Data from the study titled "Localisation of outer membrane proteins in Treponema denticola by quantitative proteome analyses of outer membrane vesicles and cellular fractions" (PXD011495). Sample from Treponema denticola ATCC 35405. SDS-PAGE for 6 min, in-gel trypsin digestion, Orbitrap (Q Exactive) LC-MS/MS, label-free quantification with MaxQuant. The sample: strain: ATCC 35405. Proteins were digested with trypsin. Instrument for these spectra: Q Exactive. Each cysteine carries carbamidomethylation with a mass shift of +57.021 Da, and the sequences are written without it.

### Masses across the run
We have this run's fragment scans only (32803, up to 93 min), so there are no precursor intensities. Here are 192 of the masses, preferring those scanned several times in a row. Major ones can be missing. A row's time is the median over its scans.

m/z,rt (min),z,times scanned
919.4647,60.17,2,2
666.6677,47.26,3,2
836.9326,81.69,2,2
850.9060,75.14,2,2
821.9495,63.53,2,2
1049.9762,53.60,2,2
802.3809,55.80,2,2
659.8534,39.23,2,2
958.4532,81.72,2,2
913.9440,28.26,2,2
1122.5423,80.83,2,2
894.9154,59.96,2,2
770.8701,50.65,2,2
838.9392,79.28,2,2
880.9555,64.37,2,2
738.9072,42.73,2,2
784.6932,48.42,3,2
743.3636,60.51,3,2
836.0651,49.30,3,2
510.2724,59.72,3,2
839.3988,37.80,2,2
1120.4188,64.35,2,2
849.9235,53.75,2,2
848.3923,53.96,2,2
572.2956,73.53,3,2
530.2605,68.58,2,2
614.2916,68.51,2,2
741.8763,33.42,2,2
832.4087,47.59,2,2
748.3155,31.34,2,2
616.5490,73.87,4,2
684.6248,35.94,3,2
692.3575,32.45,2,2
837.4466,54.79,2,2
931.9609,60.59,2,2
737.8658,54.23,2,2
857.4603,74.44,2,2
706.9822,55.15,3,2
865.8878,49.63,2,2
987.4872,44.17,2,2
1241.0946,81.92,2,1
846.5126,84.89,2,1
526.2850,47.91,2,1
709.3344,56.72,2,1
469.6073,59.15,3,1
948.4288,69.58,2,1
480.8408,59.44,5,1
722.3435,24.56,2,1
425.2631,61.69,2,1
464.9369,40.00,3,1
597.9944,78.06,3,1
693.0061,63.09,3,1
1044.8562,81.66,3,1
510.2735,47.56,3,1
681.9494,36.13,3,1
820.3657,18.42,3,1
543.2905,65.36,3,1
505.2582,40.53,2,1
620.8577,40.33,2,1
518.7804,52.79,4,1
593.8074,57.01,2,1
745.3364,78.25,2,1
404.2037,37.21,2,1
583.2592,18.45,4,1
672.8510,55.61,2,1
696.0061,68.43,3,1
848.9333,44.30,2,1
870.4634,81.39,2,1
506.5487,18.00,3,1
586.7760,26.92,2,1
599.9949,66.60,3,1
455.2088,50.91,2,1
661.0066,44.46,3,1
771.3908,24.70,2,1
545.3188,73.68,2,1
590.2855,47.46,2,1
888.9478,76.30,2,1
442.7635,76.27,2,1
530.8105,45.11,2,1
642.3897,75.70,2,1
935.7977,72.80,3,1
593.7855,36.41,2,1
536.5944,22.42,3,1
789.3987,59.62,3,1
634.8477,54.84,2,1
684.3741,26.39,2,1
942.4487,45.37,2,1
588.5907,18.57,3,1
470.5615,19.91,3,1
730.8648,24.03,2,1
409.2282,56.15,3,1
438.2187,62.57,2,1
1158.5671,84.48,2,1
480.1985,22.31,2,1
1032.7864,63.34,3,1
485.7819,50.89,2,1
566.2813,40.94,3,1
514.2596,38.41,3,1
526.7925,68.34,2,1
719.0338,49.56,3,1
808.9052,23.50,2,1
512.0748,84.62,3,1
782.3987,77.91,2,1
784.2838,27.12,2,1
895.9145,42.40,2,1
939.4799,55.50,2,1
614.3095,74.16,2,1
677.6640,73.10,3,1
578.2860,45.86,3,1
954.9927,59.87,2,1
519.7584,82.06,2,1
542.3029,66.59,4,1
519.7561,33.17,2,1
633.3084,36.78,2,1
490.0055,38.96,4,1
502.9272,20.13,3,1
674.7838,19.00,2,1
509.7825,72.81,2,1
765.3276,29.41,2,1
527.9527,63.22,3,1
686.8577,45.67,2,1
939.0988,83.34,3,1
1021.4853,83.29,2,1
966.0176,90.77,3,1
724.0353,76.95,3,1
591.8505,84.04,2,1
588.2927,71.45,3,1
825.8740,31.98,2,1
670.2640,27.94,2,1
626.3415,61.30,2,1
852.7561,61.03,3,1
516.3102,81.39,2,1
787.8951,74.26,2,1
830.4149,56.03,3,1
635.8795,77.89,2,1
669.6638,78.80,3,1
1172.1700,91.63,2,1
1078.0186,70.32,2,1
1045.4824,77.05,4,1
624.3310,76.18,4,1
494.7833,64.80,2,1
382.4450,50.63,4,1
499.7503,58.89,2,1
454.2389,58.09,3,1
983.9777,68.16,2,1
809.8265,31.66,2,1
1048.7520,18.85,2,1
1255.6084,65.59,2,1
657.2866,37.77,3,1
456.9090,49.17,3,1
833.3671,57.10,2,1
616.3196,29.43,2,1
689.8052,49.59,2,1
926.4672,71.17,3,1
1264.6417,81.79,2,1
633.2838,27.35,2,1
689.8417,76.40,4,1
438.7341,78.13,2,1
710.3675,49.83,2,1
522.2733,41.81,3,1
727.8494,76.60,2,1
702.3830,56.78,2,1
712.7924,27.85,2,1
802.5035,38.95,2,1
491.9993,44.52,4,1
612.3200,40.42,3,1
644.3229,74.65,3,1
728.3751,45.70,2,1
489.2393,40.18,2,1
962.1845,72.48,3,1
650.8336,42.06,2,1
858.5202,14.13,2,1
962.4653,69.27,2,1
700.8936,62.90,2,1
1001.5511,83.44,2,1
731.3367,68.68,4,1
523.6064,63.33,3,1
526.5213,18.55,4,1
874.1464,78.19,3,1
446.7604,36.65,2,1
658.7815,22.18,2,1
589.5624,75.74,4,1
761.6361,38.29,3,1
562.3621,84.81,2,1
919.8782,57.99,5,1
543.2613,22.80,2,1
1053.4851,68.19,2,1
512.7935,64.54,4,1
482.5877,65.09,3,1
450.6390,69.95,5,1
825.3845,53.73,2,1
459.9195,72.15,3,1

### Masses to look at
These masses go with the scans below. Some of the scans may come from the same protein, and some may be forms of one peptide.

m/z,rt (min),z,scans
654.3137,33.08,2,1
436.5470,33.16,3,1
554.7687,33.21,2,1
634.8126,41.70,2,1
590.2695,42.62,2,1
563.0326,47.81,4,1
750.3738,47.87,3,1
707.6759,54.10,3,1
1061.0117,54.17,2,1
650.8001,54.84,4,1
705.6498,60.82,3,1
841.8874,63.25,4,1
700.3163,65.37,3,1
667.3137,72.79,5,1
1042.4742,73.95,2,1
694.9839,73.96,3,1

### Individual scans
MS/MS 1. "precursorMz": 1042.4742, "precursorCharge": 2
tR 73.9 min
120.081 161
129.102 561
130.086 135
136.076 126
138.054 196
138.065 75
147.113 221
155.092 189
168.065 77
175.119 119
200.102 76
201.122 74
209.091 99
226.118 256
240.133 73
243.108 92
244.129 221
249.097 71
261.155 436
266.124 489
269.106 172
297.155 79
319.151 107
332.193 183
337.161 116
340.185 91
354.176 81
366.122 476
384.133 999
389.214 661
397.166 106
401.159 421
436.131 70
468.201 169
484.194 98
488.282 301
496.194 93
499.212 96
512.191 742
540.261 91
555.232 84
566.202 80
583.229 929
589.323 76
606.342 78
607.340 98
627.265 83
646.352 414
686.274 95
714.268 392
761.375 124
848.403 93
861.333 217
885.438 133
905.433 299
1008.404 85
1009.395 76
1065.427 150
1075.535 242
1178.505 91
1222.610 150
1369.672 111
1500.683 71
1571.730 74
Annotated peaks:
y1: 147.113
y2: 261.155
y3: 332.193
y4: 389.214
y5: 488.282
y6: 589.323
y7: 646.352
y8: 761.375
y9: 848.403
y10: 905.433
y12: 1075.535
y13: 1222.610
y14: 1369.672
b3: 384.133
b4: 512.191
b5: 583.229
b6: 714.268
b7: 861.333
b8: 1008.404
b9: 1065.427
b10: 1178.505
y1-H2O: 129.102
y1-NH3: 130.086
y2-NH3: 244.129
b3-H2O: 366.122
b5-NH3: 566.202
a4: 484.194
a5: 555.232
a6: 686.274
int(QA): 200.102
int(TV): 201.122
int(GAN): 243.108
int(HQ): 266.124
int(MH): 269.106
int(HQA): 337.161
int(MHQ): 397.166
int(MHQA): 468.201
imm. F: 120.081
Ranking:
  DMHQAMFFGLGSDGTVGANK with an M+1 precursor (very high)
From: Pyruvate ferredoxin/flavodoxin oxidoreductase family protein (TDE_0665, Q73PY0)

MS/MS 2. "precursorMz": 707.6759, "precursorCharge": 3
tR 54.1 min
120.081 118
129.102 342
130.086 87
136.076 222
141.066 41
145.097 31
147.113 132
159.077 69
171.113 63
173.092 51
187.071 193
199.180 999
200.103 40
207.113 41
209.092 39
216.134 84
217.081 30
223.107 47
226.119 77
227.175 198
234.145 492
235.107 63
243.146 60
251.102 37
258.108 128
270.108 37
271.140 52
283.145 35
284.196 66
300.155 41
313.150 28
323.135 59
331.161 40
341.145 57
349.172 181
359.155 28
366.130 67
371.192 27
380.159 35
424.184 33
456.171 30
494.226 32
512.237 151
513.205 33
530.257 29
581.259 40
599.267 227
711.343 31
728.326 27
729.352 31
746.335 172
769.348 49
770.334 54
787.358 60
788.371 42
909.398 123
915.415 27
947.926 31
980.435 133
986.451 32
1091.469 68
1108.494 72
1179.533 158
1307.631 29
Annotated peaks:
y1: 147.113
y2: 234.145
y3: 349.172
y4: 512.237
y5: 599.267
y6: 746.335
y7: 909.398
y8: 980.435
y9: 1108.494
y10: 1179.533
y11: 1307.631
y12²⁺: 711.343
y17²⁺: 947.926
b2: 227.175
b3: 284.196
y1-H2O: 129.102
y1-NH3: 130.086
y2-H2O: 216.134
y3-H2O: 331.161
y4-H2O: 494.226
y5-H2O: 581.259
y6-H2O: 728.326
y9-NH3: 1091.469
a2: 199.180
int(AT-CO): 145.097
int(GE-CO): 159.077
int(IG): 171.113
int(AT): 173.092
int(GE): 187.071
int(AQ): 200.103
int(AY-CO): 207.113
int(TD): 217.081
int(SY-CO): 223.107
int(AY): 235.107
int(NK): 243.146
int(SY): 251.102
int(GEA): 258.108
int(AQA): 271.140
int(IGE): 300.155
int(GEAT): 359.155
int(SYD): 366.130
int(IGEA): 371.192
imm. F: 120.081
imm. Y: 136.076
Ranking:
  IIGEATDNKAQAYFSYDSK (very high)
From: Pyruvate ferredoxin/flavodoxin oxidoreductase family protein (TDE_0665, Q73PY0)

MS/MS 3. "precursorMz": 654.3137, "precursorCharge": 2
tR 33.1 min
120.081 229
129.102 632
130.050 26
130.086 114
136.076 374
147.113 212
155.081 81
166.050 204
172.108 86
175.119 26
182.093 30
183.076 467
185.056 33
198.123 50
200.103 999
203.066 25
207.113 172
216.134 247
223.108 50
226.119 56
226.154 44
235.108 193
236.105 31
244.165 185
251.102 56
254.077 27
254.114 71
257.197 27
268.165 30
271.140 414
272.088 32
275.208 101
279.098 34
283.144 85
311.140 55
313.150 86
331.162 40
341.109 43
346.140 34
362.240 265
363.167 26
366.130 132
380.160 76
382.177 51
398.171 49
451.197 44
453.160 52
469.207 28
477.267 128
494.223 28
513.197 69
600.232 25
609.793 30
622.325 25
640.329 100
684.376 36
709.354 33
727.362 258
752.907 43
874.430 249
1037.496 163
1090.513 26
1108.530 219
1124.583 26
Annotated peaks:
y1: 147.113
y2: 275.208
y3: 362.240
y4: 477.267
y5: 640.329
y6: 727.362
y7: 874.430
y8: 1037.496
y9: 1108.530
b2: 200.103
b3: 271.140
y1-H2O: 129.102
y1-NH3: 130.086
y2-H2O: 257.197
y5-H2O: 622.325
y6-H2O: 709.354
y9-H2O: 1090.513
y10-H2O²⁺: 609.793
b2-H2O: 182.093
b2-NH3: 183.076
b3-NH3: 254.114
a2: 172.108
int(DS-H2O): 185.056
int(SK-H2O): 198.123
int(DS): 203.066
int(AY-CO): 207.113
int(SK): 216.134
int(SY-CO): 223.108
int(AY): 235.108
int(SY): 251.102
int(YD): 279.098
int(YF-CO): 283.144
int(YF): 311.140
int(DSK-H2O): 313.150
int(DSK): 331.162
int(QAY): 363.167
int(SYD): 366.130
int(YFS-H2O): 380.160
int(AYF): 382.177
int(YFS): 398.171
int(SYDS): 453.160
int(AYFS): 469.207
int(YDSK): 494.223
int(FSYD): 513.197
imm. F: 120.081
imm. Y: 136.076
Ranking:
  AQAYFSYDSKK (high)
From: Pyruvate ferredoxin/flavodoxin oxidoreductase family protein (TDE_0665, Q73PY0)

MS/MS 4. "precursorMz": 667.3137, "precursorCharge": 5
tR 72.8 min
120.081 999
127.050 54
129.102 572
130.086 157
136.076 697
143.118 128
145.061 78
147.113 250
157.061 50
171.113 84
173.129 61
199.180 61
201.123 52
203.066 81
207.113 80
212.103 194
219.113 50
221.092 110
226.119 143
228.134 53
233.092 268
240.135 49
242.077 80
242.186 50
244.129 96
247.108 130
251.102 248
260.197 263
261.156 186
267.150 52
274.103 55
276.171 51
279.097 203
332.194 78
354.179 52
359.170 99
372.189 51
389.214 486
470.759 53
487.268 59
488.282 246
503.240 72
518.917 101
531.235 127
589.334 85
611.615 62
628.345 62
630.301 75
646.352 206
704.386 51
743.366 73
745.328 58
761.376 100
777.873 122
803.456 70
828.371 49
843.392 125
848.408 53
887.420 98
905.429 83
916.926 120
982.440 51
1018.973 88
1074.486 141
Annotated peaks:
y1: 147.113
y2: 261.156
y3: 332.194
y4: 389.214
y5: 488.282
y6: 589.334
y7: 646.352
y8: 761.376
y9: 848.408
y10: 905.429
b2: 279.097
b15²⁺: 916.926
b15³⁺: 611.615
b16²⁺: 982.440
y1-H2O: 129.102
y1-NH3: 130.086
y2-NH3: 244.129
y4-NH3: 372.189
y7-H2O: 628.345
y8-H2O: 743.366
y10-H2O: 887.420
y16-NH3²⁺: 777.873
a2: 251.102
int(GS-H2O): 127.050
int(GL-CO): 143.118
int(GS): 145.061
int(GL): 171.113
int(TV-CO): 173.129
int(TV): 201.123
int(SD): 203.066
int(PN): 212.103
int(GLG): 228.134
int(KL): 242.186
int(DGT): 274.103
int(FK): 276.171
int(PNF): 359.170
int(PNFK): 487.268
imm. F: 120.081
imm. Y: 136.076
Ranking:
  YDPNFKLEDKDMHQAMFFGLGSDGTVGANK (high)
From: Pyruvate ferredoxin/flavodoxin oxidoreductase family protein (TDE_0665, Q73PY0)

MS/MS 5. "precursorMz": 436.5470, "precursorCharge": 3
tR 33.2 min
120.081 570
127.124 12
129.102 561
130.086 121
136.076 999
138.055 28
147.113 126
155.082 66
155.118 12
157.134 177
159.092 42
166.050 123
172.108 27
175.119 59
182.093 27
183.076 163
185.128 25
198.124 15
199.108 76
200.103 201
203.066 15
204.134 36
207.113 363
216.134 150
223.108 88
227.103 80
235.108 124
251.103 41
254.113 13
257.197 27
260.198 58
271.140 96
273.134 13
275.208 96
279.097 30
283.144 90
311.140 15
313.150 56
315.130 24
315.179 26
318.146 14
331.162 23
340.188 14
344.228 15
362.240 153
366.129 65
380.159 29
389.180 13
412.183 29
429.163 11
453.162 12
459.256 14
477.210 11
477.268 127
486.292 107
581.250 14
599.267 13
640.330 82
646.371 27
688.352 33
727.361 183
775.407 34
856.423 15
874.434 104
Same neutral mass as scan 3, at another charge and at about the same time. Recurring here: scan 3's b3, y1, y2, y3, y4, y5, y6 and y7.
Annotated peaks:
y1: 147.113
y2: 275.208
y3: 362.240
y4: 477.268
y5: 640.330
y6: 727.361
y7: 874.434
b2: 200.103
b3: 271.140
y1-H2O: 129.102
y1-NH3: 130.086
y2-H2O: 257.197
y3-H2O: 344.228
y4-H2O: 459.256
y7-H2O: 856.423
b2-H2O: 182.093
b2-NH3: 183.076
b3-NH3: 254.113
a2: 172.108
int(SK-H2O): 198.124
int(DS): 203.066
int(AY-CO): 207.113
int(SK): 216.134
int(SY-CO): 223.108
int(AY): 235.108
int(SY): 251.103
int(YD): 279.097
int(YF-CO): 283.144
int(YF): 311.140
int(DSK-H2O): 313.150
int(DSK): 331.162
int(SYD): 366.129
int(SYDS): 453.162
imm. F: 120.081
imm. Y: 136.076
Ranking:
  AQAYFSYDSKK (very high)
From: Pyruvate ferredoxin/flavodoxin oxidoreductase family protein (TDE_0665, Q73PY0)

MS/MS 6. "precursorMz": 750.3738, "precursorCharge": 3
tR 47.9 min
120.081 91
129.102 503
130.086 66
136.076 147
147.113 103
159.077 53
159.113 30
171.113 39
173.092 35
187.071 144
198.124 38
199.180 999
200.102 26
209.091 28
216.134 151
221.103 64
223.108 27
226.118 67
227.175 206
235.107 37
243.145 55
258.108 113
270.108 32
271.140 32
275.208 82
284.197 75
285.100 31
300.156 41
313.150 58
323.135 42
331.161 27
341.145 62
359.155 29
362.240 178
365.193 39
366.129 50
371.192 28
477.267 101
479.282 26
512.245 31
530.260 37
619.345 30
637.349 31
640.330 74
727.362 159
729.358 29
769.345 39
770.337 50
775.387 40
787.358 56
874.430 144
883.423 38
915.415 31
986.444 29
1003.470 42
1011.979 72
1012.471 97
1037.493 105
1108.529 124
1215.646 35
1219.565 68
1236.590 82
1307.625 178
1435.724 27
Relative to scan 2, this peptide measures about 128.09 Da heavier. Shared peaks include that scan's b2, b3 and y1. Moved by the same mass: scan 2's y2 to 362.240 (y3 here), y3 to 477.267 (y4 here), y4 to 640.330 (y5 here), y5 to 727.362 (y6 here), y6 to 874.430 (y7 here).
Annotated peaks:
y1: 147.113
y2: 275.208
y3: 362.240
y4: 477.267
y5: 640.330
y6: 727.362
y7: 874.430
y8: 1037.493
y9: 1108.529
y10: 1236.590
y11: 1307.625
y12: 1435.724
y13²⁺: 775.387
y15²⁺: 883.423
y18²⁺: 1011.979
b2: 227.175
b3: 284.197
y1-H2O: 129.102
y1-NH3: 130.086
y10-NH3: 1219.565
y18-NH3²⁺: 1003.470
a2: 199.180
int(GE-CO): 159.077
int(IG): 171.113
int(AT): 173.092
int(GE): 187.071
int(SK-H2O): 198.124
int(AQ): 200.102
int(SK): 216.134
int(AY): 235.107
int(NK): 243.145
int(GEA): 258.108
int(AQA): 271.140
int(IGE): 300.156
int(DSK-H2O): 313.150
int(DSK): 331.161
int(GEAT): 359.155
int(SYD): 366.129
int(IGEA): 371.192
imm. F: 120.081
imm. Y: 136.076
Ranking:
  IIGEATDNKAQAYFSYDSKK (very high)
From: Pyruvate ferredoxin/flavodoxin oxidoreductase family protein (TDE_0665, Q73PY0)

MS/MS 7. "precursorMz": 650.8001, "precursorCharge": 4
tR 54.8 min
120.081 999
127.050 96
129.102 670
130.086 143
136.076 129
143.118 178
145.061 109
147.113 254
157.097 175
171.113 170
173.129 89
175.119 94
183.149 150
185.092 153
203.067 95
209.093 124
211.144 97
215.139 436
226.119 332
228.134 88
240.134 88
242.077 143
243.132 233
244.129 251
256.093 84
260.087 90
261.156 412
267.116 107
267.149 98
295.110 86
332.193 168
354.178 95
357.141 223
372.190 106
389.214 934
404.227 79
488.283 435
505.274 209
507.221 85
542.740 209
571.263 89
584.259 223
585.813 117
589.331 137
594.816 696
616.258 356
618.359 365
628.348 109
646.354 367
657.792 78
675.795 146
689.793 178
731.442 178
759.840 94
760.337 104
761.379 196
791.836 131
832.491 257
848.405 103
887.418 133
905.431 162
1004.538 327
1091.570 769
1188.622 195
Against scan 4, the neutral mass is about 732.36 Da lighter. Shared peaks include scan 4's y3, y4, y5, y6, y7, y8, y9 and y10. Moved by the same mass, divided by the ion's charge: that scan's b16²⁺ to 616.258 (b10²⁺ here).
Annotated peaks:
y1: 147.113
y2: 261.156
y3: 332.193
y4: 389.214
y5: 488.283
y6: 589.331
y7: 646.354
y8: 761.379
y9: 848.405
y10: 905.431
b2: 243.132
b8²⁺: 507.221
b9²⁺: 542.740
b10²⁺: 616.258
b11²⁺: 689.793
b13²⁺: 791.836
y1-H2O: 129.102
y1-NH3: 130.086
y2-NH3: 244.129
y4-NH3: 372.190
y7-H2O: 628.348
y10-H2O: 887.418
b5-NH3: 584.259
a2: 215.139
int(GS-H2O): 127.050
int(GL-CO): 143.118
int(GS): 145.061
int(VG): 157.097
int(GL): 171.113
int(SD): 203.067
int(GLG): 228.134
int(GSD-H2O): 242.077
int(GSD): 260.087
int(M(ox)F-CO): 267.116
int(M(ox)F): 295.110
imm. F: 120.081
Ranking:
  LEDKDM(ox)HQAM(ox)FFGLGSDGTVGANK (very high)
From: Pyruvate ferredoxin/flavodoxin oxidoreductase family protein (TDE_0665, Q73PY0)
Probable second peptide in the scan: IPSGDTILTAGTR (2+), giving y1 175.119, b2 211.144, y4 404.227, y5 505.274, y6 618.359, y7 731.442, y8 832.491, y10 1004.538, y11 1091.570, y12 1188.622

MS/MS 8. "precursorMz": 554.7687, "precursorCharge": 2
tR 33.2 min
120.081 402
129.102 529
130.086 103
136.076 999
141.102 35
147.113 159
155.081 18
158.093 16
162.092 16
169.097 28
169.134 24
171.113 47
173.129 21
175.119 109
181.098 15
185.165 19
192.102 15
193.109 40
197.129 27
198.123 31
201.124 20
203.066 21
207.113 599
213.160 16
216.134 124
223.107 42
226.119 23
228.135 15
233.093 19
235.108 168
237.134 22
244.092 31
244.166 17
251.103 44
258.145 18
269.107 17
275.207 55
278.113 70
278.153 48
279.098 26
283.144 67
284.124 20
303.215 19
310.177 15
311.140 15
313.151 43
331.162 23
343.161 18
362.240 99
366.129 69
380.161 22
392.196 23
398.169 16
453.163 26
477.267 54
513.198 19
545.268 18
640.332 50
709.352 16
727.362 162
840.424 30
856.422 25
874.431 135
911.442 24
Against scan 3, this peptide measures about 199.09 Da lighter. Shared peaks include that scan's y1, y2, y3, y4, y5, y6 and y7.
Annotated peaks:
y1: 147.113
y2: 275.207
y3: 362.240
y4: 477.267
y5: 640.332
y6: 727.362
y7: 874.431
b2: 235.108
y1-H2O: 129.102
y1-NH3: 130.086
y6-H2O: 709.352
y7-H2O: 856.422
a2: 207.113
int(SK-H2O): 198.123
int(DS): 203.066
int(SK): 216.134
int(SY-CO): 223.107
int(SY-H2O): 233.093
int(SY): 251.103
int(YD): 279.098
int(YF-CO): 283.144
int(YF): 311.140
int(DSK-H2O): 313.151
int(DSK): 331.162
int(SYD): 366.129
int(YFS-H2O): 380.161
int(YFS): 398.169
int(SYDS): 453.163
int(FSYD): 513.198
imm. F: 120.081
imm. Y: 136.076
Ranking:
  AYFSYDSKK (very high)
From: Pyruvate ferredoxin/flavodoxin oxidoreductase family protein (TDE_0665, Q73PY0)

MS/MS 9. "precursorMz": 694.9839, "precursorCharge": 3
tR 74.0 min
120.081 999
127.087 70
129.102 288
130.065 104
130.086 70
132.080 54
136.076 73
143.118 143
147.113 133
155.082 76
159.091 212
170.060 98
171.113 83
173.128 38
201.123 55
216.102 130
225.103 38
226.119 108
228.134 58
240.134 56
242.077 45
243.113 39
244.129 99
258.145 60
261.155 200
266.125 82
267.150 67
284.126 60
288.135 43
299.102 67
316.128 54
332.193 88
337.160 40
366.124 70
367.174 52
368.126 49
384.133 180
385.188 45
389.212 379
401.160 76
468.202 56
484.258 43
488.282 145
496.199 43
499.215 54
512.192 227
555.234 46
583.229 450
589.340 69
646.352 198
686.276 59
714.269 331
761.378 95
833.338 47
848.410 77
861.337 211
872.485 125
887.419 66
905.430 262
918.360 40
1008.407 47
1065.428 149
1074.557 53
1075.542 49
Relative to scan 4, this peptide measures about 1249.60 Da lighter. Recurring here: that scan's y2, y3, y4, y5, y7, y8, y9 and y10.
Annotated peaks:
y1: 147.113
y2: 261.155
y3: 332.193
y4: 389.212
y5: 488.282
y7: 646.352
y8: 761.378
y9: 848.410
y10: 905.430
y12: 1075.542
b3: 384.133
b4: 512.192
b5: 583.229
b6: 714.269
b7: 861.337
b8: 1008.407
b9: 1065.428
y1-H2O: 129.102
y1-NH3: 130.086
y2-NH3: 244.129
y10-H2O: 887.419
b3-H2O: 366.124
b8-NH3²⁺: 496.199
a5: 555.234
a6: 686.276
a7: 833.338
int(GL-CO): 143.118
int(GL): 171.113
int(TV-CO): 173.128
int(TV): 201.123
int(GLG): 228.134
int(LGS-H2O): 240.134
int(LGS): 258.145
int(HQ): 266.125
int(HQA): 337.160
int(MHQA): 468.202
imm. F: 120.081
Ranking:
  DMHQAMFFGLGSDGTVGANK (very high)
From: Pyruvate ferredoxin/flavodoxin oxidoreductase family protein (TDE_0665, Q73PY0)

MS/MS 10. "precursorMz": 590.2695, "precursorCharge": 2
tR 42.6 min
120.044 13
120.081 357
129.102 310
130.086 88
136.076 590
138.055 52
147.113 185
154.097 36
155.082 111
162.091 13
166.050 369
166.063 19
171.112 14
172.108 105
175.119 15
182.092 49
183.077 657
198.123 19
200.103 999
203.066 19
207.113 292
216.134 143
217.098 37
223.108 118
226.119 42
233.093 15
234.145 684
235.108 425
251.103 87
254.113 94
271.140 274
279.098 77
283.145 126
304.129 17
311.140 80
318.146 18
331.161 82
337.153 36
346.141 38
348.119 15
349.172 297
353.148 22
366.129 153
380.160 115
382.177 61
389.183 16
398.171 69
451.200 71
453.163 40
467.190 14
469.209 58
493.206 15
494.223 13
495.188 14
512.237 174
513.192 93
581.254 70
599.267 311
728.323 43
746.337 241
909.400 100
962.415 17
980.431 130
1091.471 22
Compared with scan 3, the neutral mass is about 128.09 Da lighter. Recurring here: scan 3's b2, b3 and y1. Moved by the same mass: scan 3's y3 to 234.145 (y2 here), y4 to 349.172 (y3 here), y5 to 512.237 (y4 here), y6 to 599.267 (y5 here), y7 to 746.337 (y6 here).
Annotated peaks:
y1: 147.113
y2: 234.145
y3: 349.172
y4: 512.237
y5: 599.267
y6: 746.337
y7: 909.400
y8: 980.431
b2: 200.103
b3: 271.140
y1-H2O: 129.102
y1-NH3: 130.086
y2-H2O: 216.134
y3-H2O: 331.161
y4-H2O: 494.223
y6-H2O: 728.323
y9-NH3: 1091.471
b2-H2O: 182.092
b2-NH3: 183.077
b3-NH3: 254.113
a2: 172.108
int(DS): 203.066
int(AY-CO): 207.113
int(SY-CO): 223.108
int(SY-H2O): 233.093
int(AY): 235.108
int(SY): 251.103
int(YD): 279.098
int(YF-CO): 283.145
int(YF): 311.140
int(SYD-H2O): 348.119
int(SYD): 366.129
int(YFS-H2O): 380.160
int(AYF): 382.177
int(YFS): 398.171
int(SYDS): 453.163
int(AYFS): 469.209
imm. F: 120.081
imm. Y: 136.076
Ranking:
  AQAYFSYDSK (very high)
From: Pyruvate ferredoxin/flavodoxin oxidoreductase family protein (TDE_0665, Q73PY0)

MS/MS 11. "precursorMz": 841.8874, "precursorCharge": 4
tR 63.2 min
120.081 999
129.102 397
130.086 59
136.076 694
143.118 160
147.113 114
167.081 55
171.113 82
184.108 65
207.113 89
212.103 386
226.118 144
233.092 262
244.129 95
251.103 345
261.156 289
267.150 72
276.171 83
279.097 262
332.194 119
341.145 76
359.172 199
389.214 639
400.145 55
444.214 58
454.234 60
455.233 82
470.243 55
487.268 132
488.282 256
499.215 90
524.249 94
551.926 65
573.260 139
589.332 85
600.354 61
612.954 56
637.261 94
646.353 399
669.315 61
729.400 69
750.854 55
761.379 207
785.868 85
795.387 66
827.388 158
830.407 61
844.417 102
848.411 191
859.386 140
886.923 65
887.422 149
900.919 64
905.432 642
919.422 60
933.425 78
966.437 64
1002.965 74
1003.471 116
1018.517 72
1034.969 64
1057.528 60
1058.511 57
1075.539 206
Relative to scan 4, the neutral mass is about 31.99 Da heavier. The peaks in common include scan 4's y3, y4, y5, y6, y7, y8, y9 and y10.
Annotated peaks:
y1: 147.113
y2: 261.156
y3: 332.194
y4: 389.214
y5: 488.282
y6: 589.332
y7: 646.353
y8: 761.379
y9: 848.411
y10: 905.432
y11: 1018.517
y12: 1075.539
b2: 279.097
b5: 637.261
y1-H2O: 129.102
y1-NH3: 130.086
y2-NH3: 244.129
y9-H2O: 830.407
y10-H2O: 887.422
y10-H2O²⁺: 444.214
y12-H2O: 1057.528
y12-NH3: 1058.511
y16-NH3²⁺: 785.868
a2: 251.103
int(GL-CO): 143.118
int(GL): 171.113
int(PN-CO): 184.108
int(PN): 212.103
int(FK): 276.171
int(PNF): 359.172
int(PNFK): 487.268
int(PNFKL): 600.354
imm. F: 120.081
imm. Y: 136.076
Ranking:
  YDPNFKLEDKDM(ox)HQAM(ox)FFGLGSDGTVGANK (high)
From: Pyruvate ferredoxin/flavodoxin oxidoreductase family protein (TDE_0665, Q73PY0)

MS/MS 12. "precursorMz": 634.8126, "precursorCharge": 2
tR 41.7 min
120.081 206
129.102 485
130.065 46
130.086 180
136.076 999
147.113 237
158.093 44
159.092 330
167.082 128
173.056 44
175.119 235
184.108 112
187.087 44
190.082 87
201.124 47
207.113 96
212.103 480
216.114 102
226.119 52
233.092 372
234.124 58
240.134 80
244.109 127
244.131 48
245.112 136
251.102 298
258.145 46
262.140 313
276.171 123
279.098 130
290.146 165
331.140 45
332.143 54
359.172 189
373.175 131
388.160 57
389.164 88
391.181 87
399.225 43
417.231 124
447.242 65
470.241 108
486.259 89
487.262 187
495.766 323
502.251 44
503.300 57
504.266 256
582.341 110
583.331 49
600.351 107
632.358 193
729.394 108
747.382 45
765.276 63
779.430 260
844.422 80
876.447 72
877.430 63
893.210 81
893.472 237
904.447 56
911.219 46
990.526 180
Annotated peaks:
y1: 147.113
y2: 262.140
y3: 391.181
y4: 504.266
y5: 632.358
y6: 779.430
y7: 893.472
y7²⁺: 447.242
y8: 990.526
y8²⁺: 495.766
b2: 279.098
y1-H2O: 129.102
y1-NH3: 130.086
y2-H2O: 244.131
y2-NH3: 245.112
y3-H2O: 373.175
y4-H2O: 486.259
y7-NH3: 876.447
a2: 251.102
int(PN-CO): 184.108
int(PN): 212.103
int(FK): 276.171
int(PNF): 359.172
int(NFKL): 503.300
int(PNFKL): 600.351
int(PNFKLE): 729.394
imm. F: 120.081
imm. Y: 136.076
Ranking:
  YDPNFKLEDK (very high)
From: Pyruvate ferredoxin/flavodoxin oxidoreductase family protein (TDE_0665, Q73PY0)

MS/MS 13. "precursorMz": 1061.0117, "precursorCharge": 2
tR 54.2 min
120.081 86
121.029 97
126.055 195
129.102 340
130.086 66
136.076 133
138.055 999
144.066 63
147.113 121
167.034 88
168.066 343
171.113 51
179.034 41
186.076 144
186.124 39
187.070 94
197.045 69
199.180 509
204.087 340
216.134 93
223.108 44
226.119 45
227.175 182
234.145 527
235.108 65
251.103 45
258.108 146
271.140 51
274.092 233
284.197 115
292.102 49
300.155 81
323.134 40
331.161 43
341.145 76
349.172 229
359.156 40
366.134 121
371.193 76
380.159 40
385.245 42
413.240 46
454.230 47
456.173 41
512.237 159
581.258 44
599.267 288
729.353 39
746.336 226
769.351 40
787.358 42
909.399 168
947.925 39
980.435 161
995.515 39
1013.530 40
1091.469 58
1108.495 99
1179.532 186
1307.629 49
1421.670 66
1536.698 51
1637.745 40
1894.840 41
Same neutral mass as scan 2, in a different charge state and at about the same time. Recurring here: that scan's y5, y6, y7, y8, y9, y10, y11 and y17²⁺.
Annotated peaks:
y1: 147.113
y2: 234.145
y3: 349.172
y4: 512.237
y5: 599.267
y6: 746.336
y7: 909.399
y8: 980.435
y9: 1108.495
y10: 1179.532
y11: 1307.629
y12: 1421.670
y13: 1536.698
y14: 1637.745
y17: 1894.840
y17²⁺: 947.925
b2: 227.175
b3: 284.197
b4: 413.240
b10: 1013.530
y1-H2O: 129.102
y1-NH3: 130.086
y2-H2O: 216.134
y3-H2O: 331.161
y5-H2O: 581.258
y9-NH3: 1091.469
b10-H2O: 995.515
a2: 199.180
a4: 385.245
int(IG): 171.113
int(GE): 187.070
int(SY-CO): 223.108
int(AY): 235.108
int(SY): 251.103
int(GEA): 258.108
int(AQA): 271.140
int(IGE): 300.155
int(GEAT): 359.156
int(IGEA): 371.193
imm. F: 120.081
imm. Y: 136.076
Ranking:
  IIGEATDNKAQAYFSYDSK (very high)
From: Pyruvate ferredoxin/flavodoxin oxidoreductase family protein (TDE_0665, Q73PY0)

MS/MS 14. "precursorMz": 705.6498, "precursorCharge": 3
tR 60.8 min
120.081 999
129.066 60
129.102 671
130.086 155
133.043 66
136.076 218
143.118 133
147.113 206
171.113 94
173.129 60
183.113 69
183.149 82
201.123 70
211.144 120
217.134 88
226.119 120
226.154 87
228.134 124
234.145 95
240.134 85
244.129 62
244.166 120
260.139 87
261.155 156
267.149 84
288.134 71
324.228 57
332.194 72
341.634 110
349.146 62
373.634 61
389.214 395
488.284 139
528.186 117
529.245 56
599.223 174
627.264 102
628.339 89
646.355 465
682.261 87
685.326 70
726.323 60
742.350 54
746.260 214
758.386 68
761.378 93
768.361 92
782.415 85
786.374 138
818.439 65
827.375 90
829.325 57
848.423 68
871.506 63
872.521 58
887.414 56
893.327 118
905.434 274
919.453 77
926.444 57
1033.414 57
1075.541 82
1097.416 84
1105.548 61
Relative to scan 9, the neutral mass is about 32.00 Da heavier. The peaks in common include that scan's y3, y4, y5, y7, y8, y9, y10 and y12. Moved by the same mass: scan 9's b6 to 746.260, b7 to 893.327, b9 to 1097.416.
Annotated peaks:
y1: 147.113
y2: 261.155
y3: 332.194
y4: 389.214
y5: 488.284
y7: 646.355
y8: 761.378
y9: 848.423
y10: 905.434
y12: 1075.541
b4: 528.186
b5: 599.223
b6: 746.260
b6²⁺: 373.634
b7: 893.327
b9: 1097.416
y1-H2O: 129.102
y1-NH3: 130.086
y2-NH3: 244.129
y7-H2O: 628.339
y10-H2O: 887.414
b6-CH4SO: 682.261
b7-CH4SO: 829.325
b9-CH4SO: 1033.414
int(GA): 129.066
int(GL-CO): 143.118
int(GL): 171.113
int(TV-CO): 173.129
int(TV-H2O): 183.113
int(TV): 201.123
int(GLG): 228.134
imm. F: 120.081
Ranking:
  DM(ox)HQAM(ox)FFGLGSDGTVGANK (very high)
From: Pyruvate ferredoxin/flavodoxin oxidoreductase family protein (TDE_0665, Q73PY0)

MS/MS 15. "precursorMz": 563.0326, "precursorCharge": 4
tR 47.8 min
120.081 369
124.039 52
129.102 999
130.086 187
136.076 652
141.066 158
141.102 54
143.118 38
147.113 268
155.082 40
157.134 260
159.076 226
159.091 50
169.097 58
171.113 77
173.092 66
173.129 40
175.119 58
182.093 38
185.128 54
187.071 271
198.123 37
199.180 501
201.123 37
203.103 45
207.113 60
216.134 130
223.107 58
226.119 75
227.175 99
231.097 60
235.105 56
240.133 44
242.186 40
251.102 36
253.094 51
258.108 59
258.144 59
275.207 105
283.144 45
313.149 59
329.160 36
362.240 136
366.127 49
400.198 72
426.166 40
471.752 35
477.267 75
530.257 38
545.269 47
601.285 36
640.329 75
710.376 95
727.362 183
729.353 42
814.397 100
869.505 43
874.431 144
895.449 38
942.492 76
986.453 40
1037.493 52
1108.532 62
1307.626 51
The same neutral mass as scan 6, in a different charge state and at about the same time. Shared peaks include that scan's y3, y4, y5, y6, y7, y8, y9 and y11.
Annotated peaks:
y1: 147.113
y2: 275.207
y3: 362.240
y4: 477.267
y5: 640.329
y6: 727.362
y7: 874.431
y8: 1037.493
y9: 1108.532
y11: 1307.626
b2: 227.175
b8: 814.397
b9: 942.492
b9²⁺: 471.752
y1-H2O: 129.102
y1-NH3: 130.086
a2: 199.180
int(IG-CO): 143.118
int(AT-H2O): 155.082
int(GE-CO): 159.076
int(IG): 171.113
int(AT): 173.092
int(GE): 187.071
int(SK-H2O): 198.123
int(AY-CO): 207.113
int(SK): 216.134
int(SY-CO): 223.107
int(AY): 235.105
int(SY): 251.102
int(GEA): 258.108
int(SYD): 366.127
imm. F: 120.081
imm. Y: 136.076
Ranking:
  IIGEATDNKAQAYFSYDSKK (very high)
From: Pyruvate ferredoxin/flavodoxin oxidoreductase family protein (TDE_0665, Q73PY0)

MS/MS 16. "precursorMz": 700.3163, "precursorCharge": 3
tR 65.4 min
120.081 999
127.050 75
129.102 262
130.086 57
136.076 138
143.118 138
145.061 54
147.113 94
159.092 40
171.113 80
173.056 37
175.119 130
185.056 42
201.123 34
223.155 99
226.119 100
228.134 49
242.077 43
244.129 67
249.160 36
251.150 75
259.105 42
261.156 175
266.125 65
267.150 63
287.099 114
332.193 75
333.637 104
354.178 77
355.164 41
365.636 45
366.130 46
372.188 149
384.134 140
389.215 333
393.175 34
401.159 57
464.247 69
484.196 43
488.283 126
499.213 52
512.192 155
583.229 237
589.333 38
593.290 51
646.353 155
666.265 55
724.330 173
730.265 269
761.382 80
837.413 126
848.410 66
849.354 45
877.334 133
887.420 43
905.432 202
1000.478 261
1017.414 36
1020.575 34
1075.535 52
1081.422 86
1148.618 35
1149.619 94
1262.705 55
Compared with scan 14, this peptide measures about 16.00 Da lighter. Recurring here: scan 14's y3, y4, y5, y7, y8, y9, y10 and y12. Moved by the same mass, divided by the ion's charge: that scan's b4 to 512.192, b5 to 583.229, b6 to 730.265, b6²⁺ to 365.636, b7 to 877.334.
Annotated peaks:
y1: 147.113
y2: 261.156
y3: 332.193
y4: 389.215
y5: 488.283
y6: 589.333
y7: 646.353
y8: 761.382
y9: 848.410
y10: 905.432
y12: 1075.535
b3: 384.134
b4: 512.192
b5: 583.229
b6: 730.265
b6²⁺: 365.636
b7: 877.334
b9: 1081.422
y1-H2O: 129.102
y1-NH3: 130.086
y2-NH3: 244.129
y4-NH3: 372.188
y10-H2O: 887.420
b6-CH4SO: 666.265
a4: 484.196
int(GS-H2O): 127.050
int(GL-CO): 143.118
int(GS): 145.061
int(GL): 171.113
int(DG): 173.056
int(TV): 201.123
int(GLG): 228.134
int(HQ): 266.125
imm. F: 120.081
Ranking:
  DMHQAM(ox)FFGLGSDGTVGANK (very high)
From: Pyruvate ferredoxin/flavodoxin oxidoreductase family protein (TDE_0665, Q73PY0)

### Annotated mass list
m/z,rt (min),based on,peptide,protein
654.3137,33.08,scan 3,AQAYFSYDSKK,Pyruvate ferredoxin/flavodoxin oxidoreductase family protein (Q73PY0)
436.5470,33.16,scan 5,AQAYFSYDSKK,Pyruvate ferredoxin/flavodoxin oxidoreductase family protein (Q73PY0)
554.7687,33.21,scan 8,AYFSYDSKK,Pyruvate ferredoxin/flavodoxin oxidoreductase family protein (Q73PY0)
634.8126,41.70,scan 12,YDPNFKLEDK,Pyruvate ferredoxin/flavodoxin oxidoreductase family protein (Q73PY0)
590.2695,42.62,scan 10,AQAYFSYDSK,Pyruvate ferredoxin/flavodoxin oxidoreductase family protein (Q73PY0)
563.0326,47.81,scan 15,IIGEATDNKAQAYFSYDSKK,Pyruvate ferredoxin/flavodoxin oxidoreductase family protein (Q73PY0)
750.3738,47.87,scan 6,IIGEATDNKAQAYFSYDSKK,Pyruvate ferredoxin/flavodoxin oxidoreductase family protein (Q73PY0)
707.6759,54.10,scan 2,IIGEATDNKAQAYFSYDSK,Pyruvate ferredoxin/flavodoxin oxidoreductase family protein (Q73PY0)
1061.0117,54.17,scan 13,IIGEATDNKAQAYFSYDSK,Pyruvate ferredoxin/flavodoxin oxidoreductase family protein (Q73PY0)
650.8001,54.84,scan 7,LEDKDM(ox)HQAM(ox)FFGLGSDGTVGANK,Pyruvate ferredoxin/flavodoxin oxidoreductase family protein (Q73PY0)
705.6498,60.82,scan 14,DM(ox)HQAM(ox)FFGLGSDGTVGANK,Pyruvate ferredoxin/flavodoxin oxidoreductase family protein (Q73PY0)
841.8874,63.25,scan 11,YDPNFKLEDKDM(ox)HQAM(ox)FFGLGSDGTVGANK,Pyruvate ferredoxin/flavodoxin oxidoreductase family protein (Q73PY0)
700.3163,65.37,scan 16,DMHQAM(ox)FFGLGSDGTVGANK,Pyruvate ferredoxin/flavodoxin oxidoreductase family protein (Q73PY0)
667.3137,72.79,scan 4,YDPNFKLEDKDMHQAMFFGLGSDGTVGANK,Pyruvate ferredoxin/flavodoxin oxidoreductase family protein (Q73PY0)
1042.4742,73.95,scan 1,DMHQAMFFGLGSDGTVGANK with an M+1 precursor,Pyruvate ferredoxin/flavodoxin oxidoreductase family protein (Q73PY0)
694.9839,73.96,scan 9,DMHQAMFFGLGSDGTVGANK,Pyruvate ferredoxin/flavodoxin oxidoreductase family protein (Q73PY0)

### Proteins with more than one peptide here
- Scans 1, 2, 3, 4, 5, 6, 7, 8, 9, 10, 11, 12, 13, 14, 15 and 16: 9 peptides of Pyruvate ferredoxin/flavodoxin oxidoreductase family protein (TDE_0665, Q73PY0). These scans cover residues 414-443 and 448-467 of its 1186 residues.